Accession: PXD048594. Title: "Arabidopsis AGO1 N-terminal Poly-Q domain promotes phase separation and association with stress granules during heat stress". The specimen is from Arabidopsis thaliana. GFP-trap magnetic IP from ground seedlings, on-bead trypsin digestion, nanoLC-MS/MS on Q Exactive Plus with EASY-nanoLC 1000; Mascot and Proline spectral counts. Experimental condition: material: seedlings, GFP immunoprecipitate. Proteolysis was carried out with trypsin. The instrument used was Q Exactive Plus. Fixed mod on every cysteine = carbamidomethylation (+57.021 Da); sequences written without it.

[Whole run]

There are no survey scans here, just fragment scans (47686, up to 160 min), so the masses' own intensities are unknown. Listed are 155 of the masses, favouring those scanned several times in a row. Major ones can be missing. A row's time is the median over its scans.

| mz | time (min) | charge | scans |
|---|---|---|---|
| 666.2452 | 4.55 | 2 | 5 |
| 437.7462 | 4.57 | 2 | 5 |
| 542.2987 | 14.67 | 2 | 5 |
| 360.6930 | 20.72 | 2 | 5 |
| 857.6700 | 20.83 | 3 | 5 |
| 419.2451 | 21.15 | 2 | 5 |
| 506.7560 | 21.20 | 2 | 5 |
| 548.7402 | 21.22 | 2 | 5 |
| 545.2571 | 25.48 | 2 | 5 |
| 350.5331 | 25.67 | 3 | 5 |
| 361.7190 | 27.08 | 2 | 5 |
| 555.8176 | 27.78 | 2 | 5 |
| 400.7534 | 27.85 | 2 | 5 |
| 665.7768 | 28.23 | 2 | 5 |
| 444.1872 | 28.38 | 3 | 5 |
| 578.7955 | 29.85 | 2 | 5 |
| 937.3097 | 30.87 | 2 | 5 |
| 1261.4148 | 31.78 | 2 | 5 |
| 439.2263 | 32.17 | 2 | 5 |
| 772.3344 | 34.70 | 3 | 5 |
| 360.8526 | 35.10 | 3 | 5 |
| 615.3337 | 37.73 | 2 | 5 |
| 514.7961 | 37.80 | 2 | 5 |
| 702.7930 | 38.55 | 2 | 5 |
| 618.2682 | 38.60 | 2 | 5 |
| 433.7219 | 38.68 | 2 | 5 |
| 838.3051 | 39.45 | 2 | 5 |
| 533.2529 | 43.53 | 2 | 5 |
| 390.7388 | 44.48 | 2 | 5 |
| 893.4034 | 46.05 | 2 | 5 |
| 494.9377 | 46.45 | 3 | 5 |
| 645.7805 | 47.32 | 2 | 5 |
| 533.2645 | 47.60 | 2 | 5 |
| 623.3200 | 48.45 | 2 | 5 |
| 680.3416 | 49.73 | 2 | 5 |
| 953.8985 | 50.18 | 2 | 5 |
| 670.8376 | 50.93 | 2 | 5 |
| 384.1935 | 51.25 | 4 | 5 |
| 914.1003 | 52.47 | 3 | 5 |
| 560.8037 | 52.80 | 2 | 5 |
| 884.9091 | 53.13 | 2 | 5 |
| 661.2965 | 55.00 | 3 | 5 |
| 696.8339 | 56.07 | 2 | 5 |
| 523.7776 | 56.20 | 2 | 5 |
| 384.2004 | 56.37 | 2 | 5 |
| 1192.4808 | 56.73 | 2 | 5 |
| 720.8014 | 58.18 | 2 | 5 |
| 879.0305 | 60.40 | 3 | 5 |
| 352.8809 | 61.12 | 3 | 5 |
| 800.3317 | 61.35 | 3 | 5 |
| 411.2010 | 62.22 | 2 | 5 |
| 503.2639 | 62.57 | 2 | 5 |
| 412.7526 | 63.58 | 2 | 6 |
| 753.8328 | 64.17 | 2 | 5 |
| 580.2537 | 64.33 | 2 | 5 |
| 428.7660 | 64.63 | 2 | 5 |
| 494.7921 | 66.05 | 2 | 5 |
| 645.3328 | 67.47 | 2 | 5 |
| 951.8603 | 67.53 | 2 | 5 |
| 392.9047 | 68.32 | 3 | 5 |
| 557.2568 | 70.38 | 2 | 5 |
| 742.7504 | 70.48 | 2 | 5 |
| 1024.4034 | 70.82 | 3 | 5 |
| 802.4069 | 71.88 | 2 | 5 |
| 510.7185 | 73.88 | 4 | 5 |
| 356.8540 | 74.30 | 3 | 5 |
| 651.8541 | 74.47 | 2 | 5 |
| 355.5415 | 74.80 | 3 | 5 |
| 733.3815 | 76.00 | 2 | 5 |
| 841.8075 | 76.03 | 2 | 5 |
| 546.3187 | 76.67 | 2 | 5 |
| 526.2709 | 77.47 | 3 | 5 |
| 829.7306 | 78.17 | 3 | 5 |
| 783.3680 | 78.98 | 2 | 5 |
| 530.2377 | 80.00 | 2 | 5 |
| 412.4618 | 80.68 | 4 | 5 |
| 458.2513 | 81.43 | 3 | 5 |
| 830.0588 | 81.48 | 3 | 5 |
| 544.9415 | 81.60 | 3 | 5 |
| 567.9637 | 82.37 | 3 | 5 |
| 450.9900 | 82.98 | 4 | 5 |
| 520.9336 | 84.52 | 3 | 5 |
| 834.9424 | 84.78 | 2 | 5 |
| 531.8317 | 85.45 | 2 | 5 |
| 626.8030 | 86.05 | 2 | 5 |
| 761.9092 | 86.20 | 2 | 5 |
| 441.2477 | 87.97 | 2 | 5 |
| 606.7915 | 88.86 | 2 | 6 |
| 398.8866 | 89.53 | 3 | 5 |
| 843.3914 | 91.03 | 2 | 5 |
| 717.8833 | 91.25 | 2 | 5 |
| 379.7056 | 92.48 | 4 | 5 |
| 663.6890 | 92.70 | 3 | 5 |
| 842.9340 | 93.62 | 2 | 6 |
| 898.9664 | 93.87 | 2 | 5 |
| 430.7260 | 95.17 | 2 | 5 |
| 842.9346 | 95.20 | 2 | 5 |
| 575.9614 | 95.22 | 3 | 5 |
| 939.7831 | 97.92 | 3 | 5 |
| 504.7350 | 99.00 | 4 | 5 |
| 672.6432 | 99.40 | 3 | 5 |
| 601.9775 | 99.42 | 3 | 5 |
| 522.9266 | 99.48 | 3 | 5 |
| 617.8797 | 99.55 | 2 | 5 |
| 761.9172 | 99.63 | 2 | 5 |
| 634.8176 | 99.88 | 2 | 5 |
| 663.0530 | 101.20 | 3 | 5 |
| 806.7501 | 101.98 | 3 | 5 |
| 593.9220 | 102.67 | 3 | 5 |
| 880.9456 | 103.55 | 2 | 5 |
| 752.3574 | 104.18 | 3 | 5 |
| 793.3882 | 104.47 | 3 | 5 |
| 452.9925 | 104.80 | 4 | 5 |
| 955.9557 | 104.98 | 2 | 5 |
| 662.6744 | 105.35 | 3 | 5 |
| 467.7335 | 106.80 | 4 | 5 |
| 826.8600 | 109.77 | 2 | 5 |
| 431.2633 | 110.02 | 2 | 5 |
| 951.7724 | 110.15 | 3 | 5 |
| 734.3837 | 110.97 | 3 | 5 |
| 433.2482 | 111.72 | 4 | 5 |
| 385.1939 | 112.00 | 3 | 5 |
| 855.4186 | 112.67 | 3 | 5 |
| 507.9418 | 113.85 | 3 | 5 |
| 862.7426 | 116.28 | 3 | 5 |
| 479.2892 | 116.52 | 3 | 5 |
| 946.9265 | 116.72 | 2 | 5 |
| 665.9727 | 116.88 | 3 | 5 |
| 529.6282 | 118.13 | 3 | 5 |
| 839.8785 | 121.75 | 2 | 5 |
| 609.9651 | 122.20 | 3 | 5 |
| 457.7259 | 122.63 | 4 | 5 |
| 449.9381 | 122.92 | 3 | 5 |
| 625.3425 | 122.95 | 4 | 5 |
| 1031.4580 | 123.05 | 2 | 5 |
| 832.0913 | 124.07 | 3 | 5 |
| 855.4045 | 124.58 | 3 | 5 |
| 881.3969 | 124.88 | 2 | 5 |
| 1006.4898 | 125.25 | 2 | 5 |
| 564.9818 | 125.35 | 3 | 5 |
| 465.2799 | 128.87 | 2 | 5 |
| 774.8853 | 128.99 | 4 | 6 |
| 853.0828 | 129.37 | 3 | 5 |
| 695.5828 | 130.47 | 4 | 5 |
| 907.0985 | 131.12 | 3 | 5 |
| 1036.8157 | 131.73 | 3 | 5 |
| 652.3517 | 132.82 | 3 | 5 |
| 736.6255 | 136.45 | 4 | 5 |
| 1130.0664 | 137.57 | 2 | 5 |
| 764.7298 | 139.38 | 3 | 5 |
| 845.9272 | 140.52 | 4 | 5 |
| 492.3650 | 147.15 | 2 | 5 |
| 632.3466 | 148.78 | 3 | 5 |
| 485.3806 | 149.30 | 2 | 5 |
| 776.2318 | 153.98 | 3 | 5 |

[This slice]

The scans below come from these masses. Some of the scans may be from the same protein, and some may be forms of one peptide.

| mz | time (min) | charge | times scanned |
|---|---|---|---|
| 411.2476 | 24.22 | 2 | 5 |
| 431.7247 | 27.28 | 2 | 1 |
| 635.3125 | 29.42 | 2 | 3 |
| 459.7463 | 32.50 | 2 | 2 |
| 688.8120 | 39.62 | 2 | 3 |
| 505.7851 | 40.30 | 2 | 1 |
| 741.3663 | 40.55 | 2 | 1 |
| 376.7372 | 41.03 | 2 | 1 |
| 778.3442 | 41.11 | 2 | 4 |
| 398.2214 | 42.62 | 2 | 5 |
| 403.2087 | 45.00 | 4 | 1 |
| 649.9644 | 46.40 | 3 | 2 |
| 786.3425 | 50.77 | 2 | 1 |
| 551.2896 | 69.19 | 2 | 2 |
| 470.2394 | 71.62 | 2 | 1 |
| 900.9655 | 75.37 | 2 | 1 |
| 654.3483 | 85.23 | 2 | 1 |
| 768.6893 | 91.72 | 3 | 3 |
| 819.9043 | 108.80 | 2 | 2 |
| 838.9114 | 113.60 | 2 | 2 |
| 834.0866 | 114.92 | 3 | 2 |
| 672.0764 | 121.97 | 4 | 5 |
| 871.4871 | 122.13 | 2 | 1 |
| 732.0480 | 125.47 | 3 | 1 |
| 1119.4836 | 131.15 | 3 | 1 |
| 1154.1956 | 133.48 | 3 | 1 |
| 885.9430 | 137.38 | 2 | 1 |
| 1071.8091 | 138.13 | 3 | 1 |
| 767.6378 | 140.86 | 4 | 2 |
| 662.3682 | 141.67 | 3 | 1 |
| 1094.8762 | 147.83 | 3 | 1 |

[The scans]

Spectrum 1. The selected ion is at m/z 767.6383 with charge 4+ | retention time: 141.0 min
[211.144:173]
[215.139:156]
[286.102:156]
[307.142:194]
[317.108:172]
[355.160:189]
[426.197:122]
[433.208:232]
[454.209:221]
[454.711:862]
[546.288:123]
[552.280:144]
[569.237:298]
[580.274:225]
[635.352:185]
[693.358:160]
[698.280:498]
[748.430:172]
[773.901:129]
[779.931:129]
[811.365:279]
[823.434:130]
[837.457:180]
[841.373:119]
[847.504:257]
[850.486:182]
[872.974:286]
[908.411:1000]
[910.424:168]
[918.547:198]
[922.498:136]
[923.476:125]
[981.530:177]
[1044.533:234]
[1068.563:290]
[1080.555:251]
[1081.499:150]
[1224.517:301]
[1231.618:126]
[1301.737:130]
Proposed peptides:
- VVDLAHLVASKWPGAEAVGSGDPLEDFCK (probable, 90%)
Assignments:
mz,ion
211.144,int. PL
307.142,y2+
317.108,int. GSGD
355.160,int. PGAE
426.197,int. PGAEA
454.209,y3+
454.711,y7++
569.237,y4+
635.352,b6+
698.280,y5+
748.430,b7+
811.365,y6+
837.457,b16++
847.504,b8+
872.974,b17++
908.411,y7+
918.547,b9+
922.498,b18++
1080.555,b22++
1224.517,y11+
1301.737,b12-H2O+

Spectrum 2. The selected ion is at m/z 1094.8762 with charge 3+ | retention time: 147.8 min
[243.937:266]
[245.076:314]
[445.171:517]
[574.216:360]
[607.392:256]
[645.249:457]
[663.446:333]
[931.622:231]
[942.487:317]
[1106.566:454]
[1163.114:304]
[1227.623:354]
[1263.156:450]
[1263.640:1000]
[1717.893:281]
Proposed peptides:
- [Gln->pyro-Glu]-QAFDEAIAELDTLGEESYKDSTLIMQLLR (probable, 90%)
Assignments:
mz,ion
245.076,int. DE
445.171,b4+
574.216,b5+
645.249,b6+
1106.566,y19++
1163.114,y20++
1227.623,y21++
1263.156,y22++

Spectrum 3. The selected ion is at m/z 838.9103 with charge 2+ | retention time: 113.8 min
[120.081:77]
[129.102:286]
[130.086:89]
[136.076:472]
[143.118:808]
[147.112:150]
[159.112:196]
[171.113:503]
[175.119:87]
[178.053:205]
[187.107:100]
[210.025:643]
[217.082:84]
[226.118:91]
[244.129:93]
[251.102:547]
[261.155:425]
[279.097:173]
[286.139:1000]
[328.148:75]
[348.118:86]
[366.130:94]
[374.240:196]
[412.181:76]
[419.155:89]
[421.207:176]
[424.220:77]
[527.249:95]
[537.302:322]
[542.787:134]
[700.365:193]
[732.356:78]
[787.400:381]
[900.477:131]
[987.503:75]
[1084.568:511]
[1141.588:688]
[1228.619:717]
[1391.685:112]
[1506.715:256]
Proposed peptides:
- AVDYSGPSLSYYINK (secure, 99%)
Assignments:
mz,ion
129.102,y1-H2O+
130.086,y1-NH3+
136.076,immonium Y
143.118,a2+
147.112,y1+
171.113,b2+
244.129,y2-NH3+
251.102,int. YS
261.155,y2+
279.097,int. DY
286.139,b3+
348.118,int. DYS-H2O
366.130,int. DYS
374.240,y3+
527.249,int. LSYY
537.302,y4+
542.787,y9++
700.365,y5+
787.400,y6+
900.477,y7+
1084.568,y9+
1141.588,y10+
1228.619,y11+
1391.685,y12+
1506.715,y13+

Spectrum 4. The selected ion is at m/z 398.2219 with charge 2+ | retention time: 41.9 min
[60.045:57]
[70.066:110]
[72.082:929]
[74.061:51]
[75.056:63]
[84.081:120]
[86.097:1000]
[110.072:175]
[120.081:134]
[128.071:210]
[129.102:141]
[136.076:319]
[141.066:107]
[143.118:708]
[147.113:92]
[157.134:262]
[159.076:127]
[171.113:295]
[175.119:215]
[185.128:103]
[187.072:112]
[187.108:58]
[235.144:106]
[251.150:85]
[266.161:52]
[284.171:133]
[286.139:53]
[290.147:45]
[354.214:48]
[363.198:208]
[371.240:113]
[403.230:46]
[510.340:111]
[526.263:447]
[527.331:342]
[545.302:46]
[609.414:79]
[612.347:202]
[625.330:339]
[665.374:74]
Proposed peptides:
- GIVYSTR (secure, 98%)
Assignments:
mz,ion
60.045,immonium S
72.082,immonium V
74.061,immonium T
86.097,immonium L/I
136.076,immonium Y
143.118,a2+
171.113,b2+
175.119,y1+
363.198,y3+
526.263,y4+
625.330,y5+

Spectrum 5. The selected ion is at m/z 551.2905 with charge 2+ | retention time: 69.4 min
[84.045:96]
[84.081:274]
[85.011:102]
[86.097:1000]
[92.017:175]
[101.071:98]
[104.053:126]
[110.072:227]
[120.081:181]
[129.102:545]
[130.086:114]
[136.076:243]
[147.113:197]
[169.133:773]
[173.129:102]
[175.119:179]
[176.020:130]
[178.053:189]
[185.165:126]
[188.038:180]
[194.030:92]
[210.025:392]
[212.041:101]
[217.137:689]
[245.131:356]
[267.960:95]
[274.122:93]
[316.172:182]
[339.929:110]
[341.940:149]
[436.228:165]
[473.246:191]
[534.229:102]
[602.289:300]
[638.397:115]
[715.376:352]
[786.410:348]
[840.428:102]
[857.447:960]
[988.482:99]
Proposed peptides:
- LMAALENSPR (secure, 99%)
Assignments:
mz,ion
84.045,immonium E-H2O
86.097,immonium L/I
104.053,immonium M
175.119,y1+
217.137,a2+
245.131,b2+
274.122,int. MAA
316.172,b3+
473.246,y4+
602.289,y5+
715.376,y6+
786.410,y7+
840.428,y8-NH3+
857.447,y8+
988.482,y9+

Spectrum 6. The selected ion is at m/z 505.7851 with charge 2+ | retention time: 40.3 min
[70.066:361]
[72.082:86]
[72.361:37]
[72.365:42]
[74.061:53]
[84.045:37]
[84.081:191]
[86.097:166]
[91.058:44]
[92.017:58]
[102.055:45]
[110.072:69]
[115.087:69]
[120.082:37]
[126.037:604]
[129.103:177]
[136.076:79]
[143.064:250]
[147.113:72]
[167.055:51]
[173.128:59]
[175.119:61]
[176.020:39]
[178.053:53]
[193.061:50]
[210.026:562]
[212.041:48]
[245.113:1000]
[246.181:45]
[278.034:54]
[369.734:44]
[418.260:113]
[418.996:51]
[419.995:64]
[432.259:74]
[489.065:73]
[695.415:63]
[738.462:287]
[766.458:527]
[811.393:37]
Proposed peptides: no reliable match

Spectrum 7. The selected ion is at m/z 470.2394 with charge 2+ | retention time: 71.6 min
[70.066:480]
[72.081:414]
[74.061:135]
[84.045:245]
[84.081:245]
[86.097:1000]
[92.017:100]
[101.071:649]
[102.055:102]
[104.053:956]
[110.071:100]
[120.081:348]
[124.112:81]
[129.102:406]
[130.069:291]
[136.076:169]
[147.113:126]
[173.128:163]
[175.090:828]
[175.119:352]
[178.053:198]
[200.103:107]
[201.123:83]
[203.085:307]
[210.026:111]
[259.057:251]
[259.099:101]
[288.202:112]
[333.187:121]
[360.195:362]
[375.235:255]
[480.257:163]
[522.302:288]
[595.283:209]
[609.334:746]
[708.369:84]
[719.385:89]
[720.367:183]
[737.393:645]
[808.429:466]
Proposed peptides:
- MAQSFSLR (secure, 99%)
Assignments:
mz,ion
84.045,immonium Q-NH3
86.097,immonium L/I
101.071,immonium Q
104.053,immonium M
120.081,immonium F
173.128,int. SL-CO
175.090,a2+
175.119,y1+
200.103,int. AQ
201.123,int. SL
203.085,b2+
288.202,y2+
360.195,y6-H2O++
375.235,y3+
522.302,y4+
609.334,y5+
719.385,y6-H2O+
720.367,y6-NH3+
737.393,y6+
808.429,y7+

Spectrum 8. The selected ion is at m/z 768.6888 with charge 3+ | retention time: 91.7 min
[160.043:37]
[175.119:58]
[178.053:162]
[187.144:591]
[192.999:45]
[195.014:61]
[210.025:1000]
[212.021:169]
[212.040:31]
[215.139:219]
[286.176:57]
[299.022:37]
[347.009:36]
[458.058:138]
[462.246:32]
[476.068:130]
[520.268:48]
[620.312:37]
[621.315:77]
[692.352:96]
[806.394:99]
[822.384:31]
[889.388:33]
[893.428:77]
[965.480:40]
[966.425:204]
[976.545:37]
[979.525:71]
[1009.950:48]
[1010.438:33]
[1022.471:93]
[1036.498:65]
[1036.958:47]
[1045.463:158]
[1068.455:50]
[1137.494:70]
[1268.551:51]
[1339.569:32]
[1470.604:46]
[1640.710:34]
Proposed peptides:
- TIASPGHGIMAMDESNATCGKR (secure, 99%)
Assignments:
mz,ion
175.119,y1+
187.144,a2+
215.139,b2+
286.176,b3+
462.246,int. PGHGI
520.268,y4+
621.315,y5+
692.352,y6+
806.394,y7+
889.388,y16++
893.428,y8+
965.480,b10+
966.425,y18++
1009.950,y19++
1022.471,y9+
1036.958,y20-NH3++
1045.463,y20++
1137.494,y10+
1268.551,y11+
1339.569,y12+
1470.604,y13+
1640.710,y15+

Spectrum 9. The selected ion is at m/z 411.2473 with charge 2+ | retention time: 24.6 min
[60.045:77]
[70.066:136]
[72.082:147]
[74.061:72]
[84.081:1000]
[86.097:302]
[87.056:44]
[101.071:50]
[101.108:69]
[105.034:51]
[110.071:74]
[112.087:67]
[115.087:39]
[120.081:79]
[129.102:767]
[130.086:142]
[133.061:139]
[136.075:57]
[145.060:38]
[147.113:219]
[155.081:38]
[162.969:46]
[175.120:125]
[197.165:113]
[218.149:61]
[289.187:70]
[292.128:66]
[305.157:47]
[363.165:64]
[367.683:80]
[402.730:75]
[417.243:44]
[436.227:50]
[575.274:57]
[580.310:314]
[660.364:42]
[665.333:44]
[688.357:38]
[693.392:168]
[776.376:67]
Proposed peptides:
- KIYQAAK (secure, 99%)
Assignments:
mz,ion
84.081,immonium K-NH3
86.097,immonium L/I
101.071,immonium Q
101.108,a1+
129.102,y1-H2O+
130.086,y1-NH3+
136.075,immonium Y
147.113,y1+
218.149,y2+
289.187,y3+
363.165,int. YQA
402.730,parent-NH3++
417.243,y4+
580.310,y5+
693.392,y6+

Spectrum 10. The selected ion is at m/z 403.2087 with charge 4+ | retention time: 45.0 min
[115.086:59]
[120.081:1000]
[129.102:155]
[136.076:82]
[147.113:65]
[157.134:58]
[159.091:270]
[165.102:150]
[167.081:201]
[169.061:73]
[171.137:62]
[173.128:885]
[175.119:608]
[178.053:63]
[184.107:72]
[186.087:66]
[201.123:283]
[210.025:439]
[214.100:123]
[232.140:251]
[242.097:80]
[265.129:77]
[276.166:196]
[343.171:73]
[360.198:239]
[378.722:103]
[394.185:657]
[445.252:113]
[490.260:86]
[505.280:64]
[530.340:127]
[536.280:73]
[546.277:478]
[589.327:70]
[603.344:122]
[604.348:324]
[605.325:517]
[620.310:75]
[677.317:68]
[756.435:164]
Proposed peptides:
- FQGQQHQPEQVRK (probable, 90%)
Assignments:
mz,ion
120.081,immonium F
129.102,y1-H2O+
147.113,y1+
378.722,y6++
530.340,y4+
756.435,y6+

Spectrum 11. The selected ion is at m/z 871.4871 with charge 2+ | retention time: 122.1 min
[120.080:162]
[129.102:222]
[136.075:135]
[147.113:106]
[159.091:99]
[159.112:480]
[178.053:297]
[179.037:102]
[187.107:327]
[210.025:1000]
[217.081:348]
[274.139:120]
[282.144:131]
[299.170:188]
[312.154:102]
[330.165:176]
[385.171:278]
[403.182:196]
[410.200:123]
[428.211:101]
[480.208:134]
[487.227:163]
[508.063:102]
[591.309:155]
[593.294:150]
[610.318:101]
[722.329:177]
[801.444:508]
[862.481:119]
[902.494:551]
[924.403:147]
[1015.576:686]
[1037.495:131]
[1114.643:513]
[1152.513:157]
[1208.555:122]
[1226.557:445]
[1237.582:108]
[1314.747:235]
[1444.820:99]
Proposed peptides:
- QGLESLVITPISQASAK (secure, 99%)
Assignments:
mz,ion
129.102,y1-H2O+
147.113,y1+
282.144,b3-NH3+
299.170,b3+
312.154,int. LES-H2O
330.165,int. LES
410.200,b4-H2O+
428.211,b4+
591.309,y6+
610.318,b6-H2O+
801.444,y8+
862.481,parent-H2O++
902.494,y9+
1015.576,y10+
1114.643,y11+
1314.747,y13+

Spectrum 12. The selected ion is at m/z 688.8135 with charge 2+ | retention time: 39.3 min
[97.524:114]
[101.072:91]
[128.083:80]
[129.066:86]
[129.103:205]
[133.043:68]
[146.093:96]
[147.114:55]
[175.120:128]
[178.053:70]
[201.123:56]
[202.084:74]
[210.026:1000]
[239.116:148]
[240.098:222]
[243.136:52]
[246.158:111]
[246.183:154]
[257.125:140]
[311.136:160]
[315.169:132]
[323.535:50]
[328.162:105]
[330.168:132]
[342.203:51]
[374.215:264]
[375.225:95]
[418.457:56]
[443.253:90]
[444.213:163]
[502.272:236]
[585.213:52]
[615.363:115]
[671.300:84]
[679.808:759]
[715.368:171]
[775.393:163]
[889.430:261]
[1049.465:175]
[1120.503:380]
Proposed peptides:
- QQACNCIQGAAR (secure, 99%)
Assignments:
mz,ion
101.072,a1+
129.066,int. GA
133.043,immonium C(cam)
175.120,y1+
239.116,b2-H2O+
240.098,b2-NH3+
246.158,y2+
257.125,b2+
311.136,b3-NH3+
328.162,b3+
374.215,y4+
502.272,y5+
585.213,b5-NH3+
615.363,y6+
679.808,parent-H2O++
775.393,y7+
889.430,y8+
1049.465,y9+
1120.503,y10+

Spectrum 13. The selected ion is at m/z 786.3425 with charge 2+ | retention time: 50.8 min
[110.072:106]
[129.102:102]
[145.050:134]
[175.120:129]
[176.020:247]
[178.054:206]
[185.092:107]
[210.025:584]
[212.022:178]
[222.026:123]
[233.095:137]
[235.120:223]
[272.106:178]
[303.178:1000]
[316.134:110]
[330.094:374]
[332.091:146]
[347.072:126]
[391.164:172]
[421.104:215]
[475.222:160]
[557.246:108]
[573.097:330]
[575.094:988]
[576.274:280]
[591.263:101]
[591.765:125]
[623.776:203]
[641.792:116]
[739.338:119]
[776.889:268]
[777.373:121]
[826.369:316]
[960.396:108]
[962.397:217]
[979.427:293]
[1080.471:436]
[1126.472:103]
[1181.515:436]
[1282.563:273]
Proposed peptides:
- GTMTTTH[Oxidation]SYTGDQR (probable, 90%)
Assignments:
mz,ion
110.072,immonium H
175.120,y1+
233.095,int. TM
272.106,b3-H2O+
303.178,y2+
391.164,b4+
475.222,y4+
576.274,y5+
591.263,y10++
591.765,y10++ isotope
641.792,y11++
739.338,y6+
826.369,y7+
962.397,y8-NH3+
979.427,y8+
1080.471,y9+
1181.515,y10+
1282.563,y11+

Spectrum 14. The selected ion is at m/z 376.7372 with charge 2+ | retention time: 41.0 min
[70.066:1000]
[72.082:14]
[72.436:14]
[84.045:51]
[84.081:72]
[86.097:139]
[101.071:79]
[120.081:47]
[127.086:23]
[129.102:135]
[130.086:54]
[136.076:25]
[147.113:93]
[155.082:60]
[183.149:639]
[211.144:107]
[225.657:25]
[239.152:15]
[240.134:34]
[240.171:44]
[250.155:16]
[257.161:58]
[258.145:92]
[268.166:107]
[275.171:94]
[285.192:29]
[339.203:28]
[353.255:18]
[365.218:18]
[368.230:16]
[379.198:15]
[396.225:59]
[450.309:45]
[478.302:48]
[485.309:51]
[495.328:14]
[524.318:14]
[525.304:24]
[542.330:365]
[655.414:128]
Proposed peptides:
- PIGPIQK (secure, 99%)
Assignments:
mz,ion
70.066,immonium P
84.045,immonium Q-NH3
84.081,immonium K-NH3
86.097,immonium L/I
101.071,immonium Q
127.086,int. GP-CO
129.102,y1-H2O+
130.086,y1-NH3+
147.113,y1+
155.082,int. GP
183.149,a2+
211.144,b2+
240.171,a3+
250.155,b3-H2O+
257.161,y2-H2O+
258.145,y2-NH3+
268.166,b3+
275.171,y2+
339.203,int. PIQ
365.218,b4+
396.225,int. GPIQ
450.309,a5+
478.302,b5+
485.309,y4+
525.304,y5-NH3+
542.330,y5+
655.414,y6+

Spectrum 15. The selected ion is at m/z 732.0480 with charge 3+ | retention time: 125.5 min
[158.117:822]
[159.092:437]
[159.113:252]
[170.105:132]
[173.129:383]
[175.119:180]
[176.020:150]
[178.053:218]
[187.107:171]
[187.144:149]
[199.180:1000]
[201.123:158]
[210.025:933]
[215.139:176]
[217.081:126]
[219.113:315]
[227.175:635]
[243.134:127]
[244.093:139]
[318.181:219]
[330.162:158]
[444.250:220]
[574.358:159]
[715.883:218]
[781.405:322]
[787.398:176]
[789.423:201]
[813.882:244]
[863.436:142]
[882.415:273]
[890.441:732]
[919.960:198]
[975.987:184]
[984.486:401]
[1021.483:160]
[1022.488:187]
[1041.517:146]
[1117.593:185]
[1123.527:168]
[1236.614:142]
Proposed peptides:
- LLENYMAEIASDRNVSLQK (probable, 90%)
Assignments:
mz,ion
199.180,a2+
227.175,b2+
574.358,y5+
715.883,y13++
781.405,y14++
919.960,y16++
984.486,y17++
1117.593,y10+

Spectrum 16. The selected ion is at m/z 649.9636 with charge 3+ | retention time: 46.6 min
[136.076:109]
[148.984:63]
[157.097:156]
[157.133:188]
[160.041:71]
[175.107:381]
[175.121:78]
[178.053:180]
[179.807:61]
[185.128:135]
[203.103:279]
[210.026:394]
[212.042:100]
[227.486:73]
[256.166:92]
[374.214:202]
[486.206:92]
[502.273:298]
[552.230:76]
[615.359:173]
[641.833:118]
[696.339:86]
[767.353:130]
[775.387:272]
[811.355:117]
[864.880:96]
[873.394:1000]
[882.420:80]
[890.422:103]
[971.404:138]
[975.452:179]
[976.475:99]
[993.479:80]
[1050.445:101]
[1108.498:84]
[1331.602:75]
Against scan 12, this peptide measures about 571.26 Da heavier. The peaks in common include scan 12's y1+, y4+, y5+, y6+ and y7+.
Proposed peptides:
- TTPDRQQACN[Deamidated]CIQGAAR (secure, 98%)
Assignments:
mz,ion
175.107,a2+
175.121,y1+
203.103,b2+
374.214,y4+
502.273,y5+
615.359,y6+
696.339,int. PDRQQA
767.353,y13++
775.387,y7+
864.880,y15-NH3++
873.394,y15++
890.422,y8+
1050.445,y9+

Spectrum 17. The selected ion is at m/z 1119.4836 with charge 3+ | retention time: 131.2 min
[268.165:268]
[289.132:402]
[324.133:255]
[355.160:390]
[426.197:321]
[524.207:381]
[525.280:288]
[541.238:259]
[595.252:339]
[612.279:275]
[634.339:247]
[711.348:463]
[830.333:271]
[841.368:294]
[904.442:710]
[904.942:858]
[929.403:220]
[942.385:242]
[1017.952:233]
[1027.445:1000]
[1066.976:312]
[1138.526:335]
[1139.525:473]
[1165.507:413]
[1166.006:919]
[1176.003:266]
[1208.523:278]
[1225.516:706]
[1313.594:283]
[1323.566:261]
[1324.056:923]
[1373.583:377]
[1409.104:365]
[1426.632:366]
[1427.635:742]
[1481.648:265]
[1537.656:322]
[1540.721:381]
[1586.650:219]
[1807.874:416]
Proposed peptides:
- WPGAEAVGSGDPLEDFCKTNPADEECKVYD (uncertain, 60%)
Assignments:
mz,ion
355.160,int. PGAE
426.197,int. PGAEA
541.238,b5+
612.279,b6+
711.348,b7+
929.403,y15-H2O++
942.385,y7+
1027.445,b11+
1165.507,y19++
1166.006,y19++ isotope
1225.516,y10+
1323.566,y23++
1481.648,b15+

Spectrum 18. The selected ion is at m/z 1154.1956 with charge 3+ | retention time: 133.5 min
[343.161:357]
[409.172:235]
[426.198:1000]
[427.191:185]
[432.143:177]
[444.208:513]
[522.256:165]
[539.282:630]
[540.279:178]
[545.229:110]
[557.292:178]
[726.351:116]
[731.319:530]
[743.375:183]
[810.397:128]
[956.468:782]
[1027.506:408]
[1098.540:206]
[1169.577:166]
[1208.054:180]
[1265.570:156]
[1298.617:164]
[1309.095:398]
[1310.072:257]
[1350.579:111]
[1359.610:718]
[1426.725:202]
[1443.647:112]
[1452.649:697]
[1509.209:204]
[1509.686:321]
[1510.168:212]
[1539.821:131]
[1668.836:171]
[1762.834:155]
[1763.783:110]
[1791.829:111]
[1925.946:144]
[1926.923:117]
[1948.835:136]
Proposed peptides:
- DNLTLWTSDMQDDAADEIKEAAAPKPTEEQQ (secure, 99%)
Assignments:
mz,ion
343.161,b3+
426.198,b4-H2O+
427.191,b4-NH3+
444.208,b4+
539.282,b5-H2O+
557.292,b5+
726.351,b6-NH3+
731.319,y6+
743.375,b6+
956.468,y8+
1027.506,y9+
1098.540,y10+
1169.577,y11+
1208.054,y22++
1265.570,y23++
1298.617,y12+
1309.095,y24++
1350.579,y25-H2O++
1359.610,y25++
1426.725,y13+
1443.647,y26-H2O++
1452.649,y26++
1509.209,y27++
1539.821,y14+
1668.836,y15+
1925.946,y18+

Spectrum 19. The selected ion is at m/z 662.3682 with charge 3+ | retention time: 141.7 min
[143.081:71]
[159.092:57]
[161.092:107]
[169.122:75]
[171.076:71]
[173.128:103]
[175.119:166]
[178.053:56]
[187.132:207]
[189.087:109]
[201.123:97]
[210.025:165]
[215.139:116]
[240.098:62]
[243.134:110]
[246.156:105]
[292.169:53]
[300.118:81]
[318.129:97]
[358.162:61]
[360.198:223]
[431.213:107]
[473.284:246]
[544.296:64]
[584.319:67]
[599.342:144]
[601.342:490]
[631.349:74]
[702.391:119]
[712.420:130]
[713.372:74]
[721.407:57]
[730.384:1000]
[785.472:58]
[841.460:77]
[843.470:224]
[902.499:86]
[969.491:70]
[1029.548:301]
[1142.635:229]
Proposed peptides:
- STELLKLEDLIEQLNAR (secure, 99%)
Assignments:
mz,ion
161.092,a2+
171.076,b2-H2O+
175.119,y1+
189.087,b2+
215.139,int. EL-CO
243.134,int. EL
246.156,y2+
300.118,b3-H2O+
318.129,b3+
358.162,int. LED
360.198,y3+
431.213,b4+
473.284,y4+
544.296,b5+
584.319,y5-NH3+
601.342,y5+
721.407,y12++
730.384,y6+
785.472,b7+
843.470,y7+
1029.548,b9+
1142.635,b10+

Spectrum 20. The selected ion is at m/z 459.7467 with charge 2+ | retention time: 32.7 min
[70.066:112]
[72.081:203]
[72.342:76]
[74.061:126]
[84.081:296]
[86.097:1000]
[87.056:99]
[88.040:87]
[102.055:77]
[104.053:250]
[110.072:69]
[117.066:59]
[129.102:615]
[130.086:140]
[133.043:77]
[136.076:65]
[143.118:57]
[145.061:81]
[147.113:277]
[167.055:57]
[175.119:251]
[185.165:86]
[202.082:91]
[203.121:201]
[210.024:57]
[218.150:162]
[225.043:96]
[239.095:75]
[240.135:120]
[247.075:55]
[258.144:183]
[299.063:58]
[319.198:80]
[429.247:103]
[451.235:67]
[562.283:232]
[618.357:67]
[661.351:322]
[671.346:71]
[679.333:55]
Proposed peptides:
- SGLVNETAK (secure, 99%)
Assignments:
mz,ion
72.081,immonium V
74.061,immonium T
84.081,immonium K-NH3
86.097,immonium L/I
87.056,immonium N
102.055,immonium E
117.066,a2+
129.102,y1-H2O+
130.086,y1-NH3+
145.061,b2+
147.113,y1+
218.150,y2+
240.135,b3-H2O+
258.144,b3+
319.198,y3+
451.235,parent-NH3++
562.283,y5+
661.351,y6+

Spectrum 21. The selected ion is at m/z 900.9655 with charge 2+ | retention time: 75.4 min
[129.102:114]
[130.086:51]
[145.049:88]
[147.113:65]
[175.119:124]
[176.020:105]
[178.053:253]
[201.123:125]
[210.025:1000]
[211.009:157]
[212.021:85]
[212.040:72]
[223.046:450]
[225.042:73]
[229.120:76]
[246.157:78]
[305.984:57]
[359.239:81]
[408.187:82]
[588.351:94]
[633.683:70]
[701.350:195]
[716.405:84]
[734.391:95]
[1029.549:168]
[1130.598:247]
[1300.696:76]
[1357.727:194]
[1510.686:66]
Proposed peptides:
- DISQGGLTQGQQTQIAR (secure, 99%)
Assignments:
mz,ion
175.119,y1+
201.123,a2+
229.120,b2+
246.157,y2+
359.239,y3+
588.351,y5+
716.405,y6+
734.391,y14-H2O++
1029.549,y9+
1130.598,y10+
1300.696,y12+
1357.727,y13+

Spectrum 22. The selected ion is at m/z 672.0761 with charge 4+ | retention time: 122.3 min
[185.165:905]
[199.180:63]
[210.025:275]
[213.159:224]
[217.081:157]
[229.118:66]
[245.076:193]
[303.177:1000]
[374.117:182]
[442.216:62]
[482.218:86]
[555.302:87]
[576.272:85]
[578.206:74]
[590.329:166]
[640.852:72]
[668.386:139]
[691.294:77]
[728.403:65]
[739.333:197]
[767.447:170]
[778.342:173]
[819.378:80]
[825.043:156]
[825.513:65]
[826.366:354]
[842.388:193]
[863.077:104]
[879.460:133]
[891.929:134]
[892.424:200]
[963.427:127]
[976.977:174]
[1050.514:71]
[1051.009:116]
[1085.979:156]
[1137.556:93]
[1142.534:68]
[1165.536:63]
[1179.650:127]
Relative to scan 13, the neutral mass is about 1113.60 Da heavier. The peaks in common include that scan's y2+, y5+, y6+ and y7+.
Proposed peptides:
- VLDEEFGIVKGTMTTTHSYTGDQR (secure, 99%)
Assignments:
mz,ion
185.165,a2+
213.159,b2+
217.081,int. DE-CO
229.118,int. LD
245.076,int. DE
303.177,y2+
374.117,int. DEE
482.218,y8++
576.272,y5+
739.333,y6+
778.342,y14++
825.043,y22+++
826.366,y7+
842.388,y15++
891.929,y16++
892.424,y16++ isotope
963.427,y8+
976.977,y18++
1050.514,y19++
1051.009,y19++ isotope

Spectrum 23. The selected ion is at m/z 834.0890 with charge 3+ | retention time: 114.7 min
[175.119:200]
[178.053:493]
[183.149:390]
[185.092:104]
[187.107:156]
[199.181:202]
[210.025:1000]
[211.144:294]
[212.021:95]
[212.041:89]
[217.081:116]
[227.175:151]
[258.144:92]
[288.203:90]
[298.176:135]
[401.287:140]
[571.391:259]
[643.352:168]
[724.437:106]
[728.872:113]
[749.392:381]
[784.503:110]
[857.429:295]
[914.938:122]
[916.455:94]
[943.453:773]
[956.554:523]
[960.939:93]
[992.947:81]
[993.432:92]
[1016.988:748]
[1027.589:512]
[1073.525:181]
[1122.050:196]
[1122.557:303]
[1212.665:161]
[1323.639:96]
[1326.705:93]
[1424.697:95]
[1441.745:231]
Proposed peptides:
- GISPLFGDSEPDLAVRDNAAGATAR (probable, 90%)
Assignments:
mz,ion
175.119,y1+
258.144,b3+
298.176,int. ISP
643.352,y13++
749.392,y15++
857.429,y17++
914.938,y18++
943.453,y19++
1016.988,y20++
1073.525,y21++
1122.050,y22++
1122.557,y22++ isotope
Probably mixed in: ILDNGQAGDNVGLLLR/2 at m/z 834.46, with b2+ 227.175, y2+ 288.203, y3+ 401.287, y5+ 571.391, y7+ 784.503, y9+ 956.554, y10+ 1027.589, y12+ 1212.665, y13+ 1326.705, y14+ 1441.745

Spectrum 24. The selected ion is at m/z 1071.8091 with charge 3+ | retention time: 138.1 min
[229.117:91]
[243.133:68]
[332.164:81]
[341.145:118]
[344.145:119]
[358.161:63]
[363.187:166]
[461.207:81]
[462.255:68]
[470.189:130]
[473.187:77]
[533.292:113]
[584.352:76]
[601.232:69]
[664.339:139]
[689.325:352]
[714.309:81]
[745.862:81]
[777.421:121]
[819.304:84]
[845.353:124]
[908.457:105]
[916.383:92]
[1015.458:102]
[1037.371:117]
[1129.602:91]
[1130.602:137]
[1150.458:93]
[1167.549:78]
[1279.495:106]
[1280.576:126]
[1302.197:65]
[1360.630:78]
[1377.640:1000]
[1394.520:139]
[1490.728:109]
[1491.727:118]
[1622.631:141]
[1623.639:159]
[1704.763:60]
Proposed peptides:
- SMLEDSDSGDLEDIDVIPNEEMLMAVSEK selected as M+2 (secure, 99%)
Assignments:
mz,ion
229.117,int. DL
243.133,int. LE
332.164,b3+
341.145,int. PNE
344.145,int. DID
358.161,int. LED
363.187,y3+
461.207,b4+
462.255,y4+
470.189,int. PNEE
473.187,int. DLED
533.292,y5+
601.232,int. PNEEM
664.339,y6+
689.325,y12++
714.309,int. PNEEML
745.862,y13++
777.421,y7+
908.457,y8+
1037.371,b10+
1150.458,b11+
1279.495,b12+
1280.576,y11+
1360.630,y12-NH3+
1377.640,y12+
1394.520,b13+
1490.728,y13+
1491.727,y13+ isotope
1622.631,b15+
1623.639,b15+ isotope

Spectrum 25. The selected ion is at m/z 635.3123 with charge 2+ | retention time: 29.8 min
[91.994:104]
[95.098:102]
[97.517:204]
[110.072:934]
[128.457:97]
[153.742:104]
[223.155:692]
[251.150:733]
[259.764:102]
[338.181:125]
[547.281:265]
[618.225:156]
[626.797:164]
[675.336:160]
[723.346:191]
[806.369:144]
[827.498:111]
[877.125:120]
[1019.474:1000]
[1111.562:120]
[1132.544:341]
Proposed peptides:
- HLSEQQPTSSR (secure, 99%)
Assignments:
mz,ion
110.072,immonium H
223.155,a2+
251.150,b2+
338.181,b3+
547.281,y5+
626.797,parent-NH3++
675.336,y6+
723.346,b6+
1019.474,y9+
1132.544,y10+

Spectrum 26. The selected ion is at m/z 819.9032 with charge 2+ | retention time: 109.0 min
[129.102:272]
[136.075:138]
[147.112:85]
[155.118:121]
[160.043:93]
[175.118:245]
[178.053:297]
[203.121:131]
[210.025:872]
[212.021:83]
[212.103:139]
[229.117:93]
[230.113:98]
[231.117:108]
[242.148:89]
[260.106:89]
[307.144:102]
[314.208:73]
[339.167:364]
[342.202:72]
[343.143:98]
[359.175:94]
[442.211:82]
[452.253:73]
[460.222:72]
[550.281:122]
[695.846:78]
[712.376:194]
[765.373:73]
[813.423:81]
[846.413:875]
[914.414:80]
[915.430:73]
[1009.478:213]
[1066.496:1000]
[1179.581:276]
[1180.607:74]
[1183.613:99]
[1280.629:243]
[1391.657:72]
Proposed peptides:
- VMQTLGYPLTMNDR (secure, 99%)
Assignments:
mz,ion
136.075,immonium Y
175.118,y1+
203.121,a2+
212.103,int. QT-H2O
230.113,int. QT
231.117,b2+
260.106,int. MQ
359.175,b3+
442.211,b4-H2O+
460.222,b4+
695.846,y12-H2O++
846.413,y7+
1009.478,y8+
1066.496,y9+
1179.581,y10+
1280.629,y11+
1391.657,y12-NH3+

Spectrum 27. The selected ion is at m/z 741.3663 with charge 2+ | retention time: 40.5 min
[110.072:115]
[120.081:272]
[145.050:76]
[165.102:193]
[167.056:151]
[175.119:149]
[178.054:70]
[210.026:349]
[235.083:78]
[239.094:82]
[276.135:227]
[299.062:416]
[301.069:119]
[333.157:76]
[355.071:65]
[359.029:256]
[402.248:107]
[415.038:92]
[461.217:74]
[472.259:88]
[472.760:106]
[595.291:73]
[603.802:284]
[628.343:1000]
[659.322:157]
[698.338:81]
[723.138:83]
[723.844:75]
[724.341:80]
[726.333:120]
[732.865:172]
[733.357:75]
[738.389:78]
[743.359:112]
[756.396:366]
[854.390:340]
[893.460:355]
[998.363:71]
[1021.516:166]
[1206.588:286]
Proposed peptides:
- FQGQQHQPEQVR (secure, 99%)
Assignments:
mz,ion
110.072,immonium H
120.081,immonium F
175.119,y1+
276.135,b2+
333.157,b3+
402.248,y3+
461.217,b4+
595.291,y10-NH3++
603.802,y10++
628.343,y5+
659.322,y11-NH3++
698.338,a6+
726.333,b6+
738.389,y6-H2O+
756.396,y6+
854.390,b7+
893.460,y7+
1021.516,y8+
1206.588,y10+

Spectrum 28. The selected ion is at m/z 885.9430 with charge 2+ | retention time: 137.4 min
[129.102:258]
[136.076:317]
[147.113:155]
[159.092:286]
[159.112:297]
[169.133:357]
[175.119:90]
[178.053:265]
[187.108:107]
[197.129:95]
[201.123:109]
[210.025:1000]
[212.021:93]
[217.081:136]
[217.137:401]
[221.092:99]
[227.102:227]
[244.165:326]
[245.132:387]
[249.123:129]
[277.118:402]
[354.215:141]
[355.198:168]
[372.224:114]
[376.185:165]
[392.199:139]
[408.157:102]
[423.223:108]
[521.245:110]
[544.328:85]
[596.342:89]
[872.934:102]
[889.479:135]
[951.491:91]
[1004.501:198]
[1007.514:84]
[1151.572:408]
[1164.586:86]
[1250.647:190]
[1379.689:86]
Proposed peptides:
- LMFEVFDFEQIQPK (secure, 99%)
Assignments:
mz,ion
129.102,y1-H2O+
147.113,y1+
217.137,a2+
244.165,y2+
245.132,b2+
354.215,y3-H2O+
355.198,y3-NH3+
372.224,y3+
376.185,int. FEV
392.199,b3+
408.157,int. MFE
521.245,b4+
596.342,y5-NH3+
889.479,y7+
1004.501,y8+
1151.572,y9+
1250.647,y10+
1379.689,y11+

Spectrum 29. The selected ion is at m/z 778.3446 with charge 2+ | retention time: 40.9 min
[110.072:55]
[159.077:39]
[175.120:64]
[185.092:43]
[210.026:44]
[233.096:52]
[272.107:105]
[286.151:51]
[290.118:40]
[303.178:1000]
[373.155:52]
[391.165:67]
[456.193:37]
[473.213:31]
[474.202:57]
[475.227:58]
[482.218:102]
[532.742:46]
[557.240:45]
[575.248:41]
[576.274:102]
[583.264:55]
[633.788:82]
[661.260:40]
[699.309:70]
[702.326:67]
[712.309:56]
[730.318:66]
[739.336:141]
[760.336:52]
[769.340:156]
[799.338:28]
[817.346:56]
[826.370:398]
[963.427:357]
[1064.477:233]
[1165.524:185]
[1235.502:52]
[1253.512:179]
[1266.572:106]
Relative to scan 13, this peptide measures about 16.00 Da lighter. Recurring here: that scan's b4+, y1+, y2+, y4+, y5+, y6+ and y7+. Moved by the same mass, divided by the ion's charge: scan 13's y8+ to 963.427, y9+ to 1064.477, y10+ to 1165.524, y10++ to 583.264, y11+ to 1266.572.
Proposed peptides:
- GTMTTTHSYTGDQR (secure, 99%)
Assignments:
mz,ion
110.072,immonium H
159.077,b2+
175.120,y1+
233.096,int. TM
272.107,b3-H2O+
286.151,y2-NH3+
290.118,b3+
303.178,y2+
373.155,b4-H2O+
391.165,b4+
473.213,y8-H2O++
474.202,b5-H2O+
475.227,y4+
482.218,y8++
532.742,y9++
575.248,b6-H2O+
576.274,y5+
583.264,y10++
633.788,y11++
699.309,y12++
702.326,a7+
712.309,b7-H2O+
730.318,b7+
739.336,y6+
769.340,parent-H2O++
799.338,b8-H2O+
817.346,b8+
826.370,y7+
963.427,y8+
1064.477,y9+
1165.524,y10+
1235.502,b12-H2O+
1253.512,b12+
1266.572,y11+

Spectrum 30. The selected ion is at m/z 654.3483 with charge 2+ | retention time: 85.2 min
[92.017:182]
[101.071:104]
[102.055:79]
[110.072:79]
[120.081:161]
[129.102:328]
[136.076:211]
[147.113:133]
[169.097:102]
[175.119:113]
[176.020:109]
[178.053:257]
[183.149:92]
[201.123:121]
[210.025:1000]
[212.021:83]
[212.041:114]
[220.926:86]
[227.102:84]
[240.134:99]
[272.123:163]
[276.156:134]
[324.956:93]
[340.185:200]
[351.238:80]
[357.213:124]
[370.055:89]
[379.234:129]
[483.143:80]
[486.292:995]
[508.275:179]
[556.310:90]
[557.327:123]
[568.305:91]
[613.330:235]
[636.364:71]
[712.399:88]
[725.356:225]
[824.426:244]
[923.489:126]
Proposed peptides: unidentified

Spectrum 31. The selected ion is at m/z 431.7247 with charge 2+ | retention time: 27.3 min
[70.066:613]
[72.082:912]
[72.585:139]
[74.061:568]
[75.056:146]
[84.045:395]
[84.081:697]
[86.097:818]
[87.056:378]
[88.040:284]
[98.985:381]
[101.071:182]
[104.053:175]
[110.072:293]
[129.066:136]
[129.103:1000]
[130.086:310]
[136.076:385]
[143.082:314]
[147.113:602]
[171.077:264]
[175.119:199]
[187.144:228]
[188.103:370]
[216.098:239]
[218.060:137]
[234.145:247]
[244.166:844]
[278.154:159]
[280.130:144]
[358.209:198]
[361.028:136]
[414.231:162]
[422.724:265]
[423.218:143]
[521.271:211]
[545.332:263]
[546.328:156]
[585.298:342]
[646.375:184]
Proposed peptides:
- QNVYNPK (probable, 95%)
Assignments:
mz,ion
70.066,immonium P
72.082,immonium V
84.045,immonium Q-NH3
84.081,immonium K-NH3
87.056,immonium N
101.071,a1+
129.103,y1-H2O+
130.086,y1-NH3+
136.076,immonium Y
147.113,y1+
244.166,y2+
358.209,y3+
422.724,parent-H2O++
423.218,parent-NH3++
521.271,y4+

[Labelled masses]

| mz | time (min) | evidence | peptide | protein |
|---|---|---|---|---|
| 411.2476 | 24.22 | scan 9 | KIYQAAK | AT2S4 |
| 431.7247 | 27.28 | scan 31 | QNVYNPK | At3g26560 |
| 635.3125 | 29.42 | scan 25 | HLSEQQPTSSR | T11I11.160 |
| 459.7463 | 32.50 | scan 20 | SGLVNETAK | GEBPL |
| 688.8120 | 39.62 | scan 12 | QQACNCIQGAAR | LTP1 |
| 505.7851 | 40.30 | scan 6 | unlabelled | - |
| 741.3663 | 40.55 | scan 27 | FQGQQHQPEQVR | AT2S4 |
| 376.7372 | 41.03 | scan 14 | PIGPIQK | AT2S4 |
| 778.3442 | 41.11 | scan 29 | GTMTTTHSYTGDQR | GAPB (or a close relative) |
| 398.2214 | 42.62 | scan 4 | GIVYSTR | GYRA |
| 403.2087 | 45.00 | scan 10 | FQGQQHQPEQVRK | AT2S4 |
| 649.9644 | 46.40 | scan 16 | TTPDRQQACN[Deamidated]CIQGAAR | LTP1 |
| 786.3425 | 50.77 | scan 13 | GTMTTTH[Oxidation]SYTGDQR | GAPB (or a close relative) |
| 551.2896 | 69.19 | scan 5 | LMAALENSPR | IMB4 |
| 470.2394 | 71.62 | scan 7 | MAQSFSLR | GYRA |
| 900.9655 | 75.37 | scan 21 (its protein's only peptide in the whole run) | DISQGGLTQGQQTQIAR | hypothetical protein (A0A7G2FCA0) (rests on one peptide) |
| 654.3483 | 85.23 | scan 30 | unlabelled | - |
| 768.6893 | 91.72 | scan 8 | TIASPGHGIMAMDESNATCGKR | FBA1 |
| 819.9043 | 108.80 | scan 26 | VMQTLGYPLTMNDR | RNC1 |
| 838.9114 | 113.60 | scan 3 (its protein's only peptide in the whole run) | AVDYSGPSLSYYINK | MPH1 (rests on one peptide) |
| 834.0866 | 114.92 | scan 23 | GISPLFGDSEPDLAVRDNAAGATAR | IMB4 |
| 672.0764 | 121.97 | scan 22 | VLDEEFGIVKGTMTTTHSYTGDQR | GAPB |
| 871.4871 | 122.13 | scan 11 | QGLESLVITPISQASAK | At3g26560 |
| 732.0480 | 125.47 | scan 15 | LLENYMAEIASDRNVSLQK | SR1IP1 |
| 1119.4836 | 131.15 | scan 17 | WPGAEAVGSGDPLEDFCKTNPADEECKVYD (uncertain) | GAPB, if the peptide is right |
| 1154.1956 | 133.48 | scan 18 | DNLTLWTSDMQDDAADEIKEAAAPKPTEEQQ | GRF2 |
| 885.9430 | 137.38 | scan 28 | LMFEVFDFEQIQPK | RNC1 |
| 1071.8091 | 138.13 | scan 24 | SMLEDSDSGDLEDIDVIPNEEMLMAVSEK selected as M+2 | GYRA |
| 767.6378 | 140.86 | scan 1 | VVDLAHLVASKWPGAEAVGSGDPLEDFCK | GAPB |
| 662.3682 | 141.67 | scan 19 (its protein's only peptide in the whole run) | STELLKLEDLIEQLNAR | LA1 (rests on one peptide) |
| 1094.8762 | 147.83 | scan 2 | [Gln->pyro-Glu]-QAFDEAIAELDTLGEESYKDSTLIMQLLR | GRF1 (or a close relative) |

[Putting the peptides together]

- Scans 1, 13, 22 and 29: 3 peptides of Glyceraldehyde-3-phosphate dehydrogenase GAPB, chloroplastic (GAPB, P25857). These scans cover residues 246-269 and 407-435 of its 447 residues. 1 of the peptides could also come from a close relative. Scan 17 may belong here too.
- Scans 4, 7 and 24: 3 peptides of DNA gyrase subunit A, chloroplastic/mitochondrial (GYRA, Q9CAF6). These scans cover residues 185-192, 580-608 and 659-665 of its 950 residues.
- Scans 5 and 23: 2 peptides of ARM repeat superfamily protein (IMB4, Q8W498). These scans cover residues 465-474 and 910-934 of its 1048 residues.
- Scans 9, 10, 14 and 27: 4 peptides of 2S seed storage protein 4 (AT2S4, P15460). These scans cover residues 38-44 and 123-141 of its 166 residues.
- Scans 11 and 31: 2 peptides of Probable pre-mRNA-splicing factor ATP-dependent RNA helicase DEAH5 (At3g26560, Q38953). These scans cover residues 812-835 of its 1168 residues.
- Scans 12 and 16: 2 peptides of Non-specific lipid-transfer protein 1 (LTP1, Q42589). These scans cover residues 66-82 of its 118 residues.
- Scans 26 and 28: 2 peptides of Ribonuclease III domain-containing protein RNC1, chloroplastic (RNC1, Q9SZV0). These scans cover residues 373-386 and 522-535 of its 537 residues.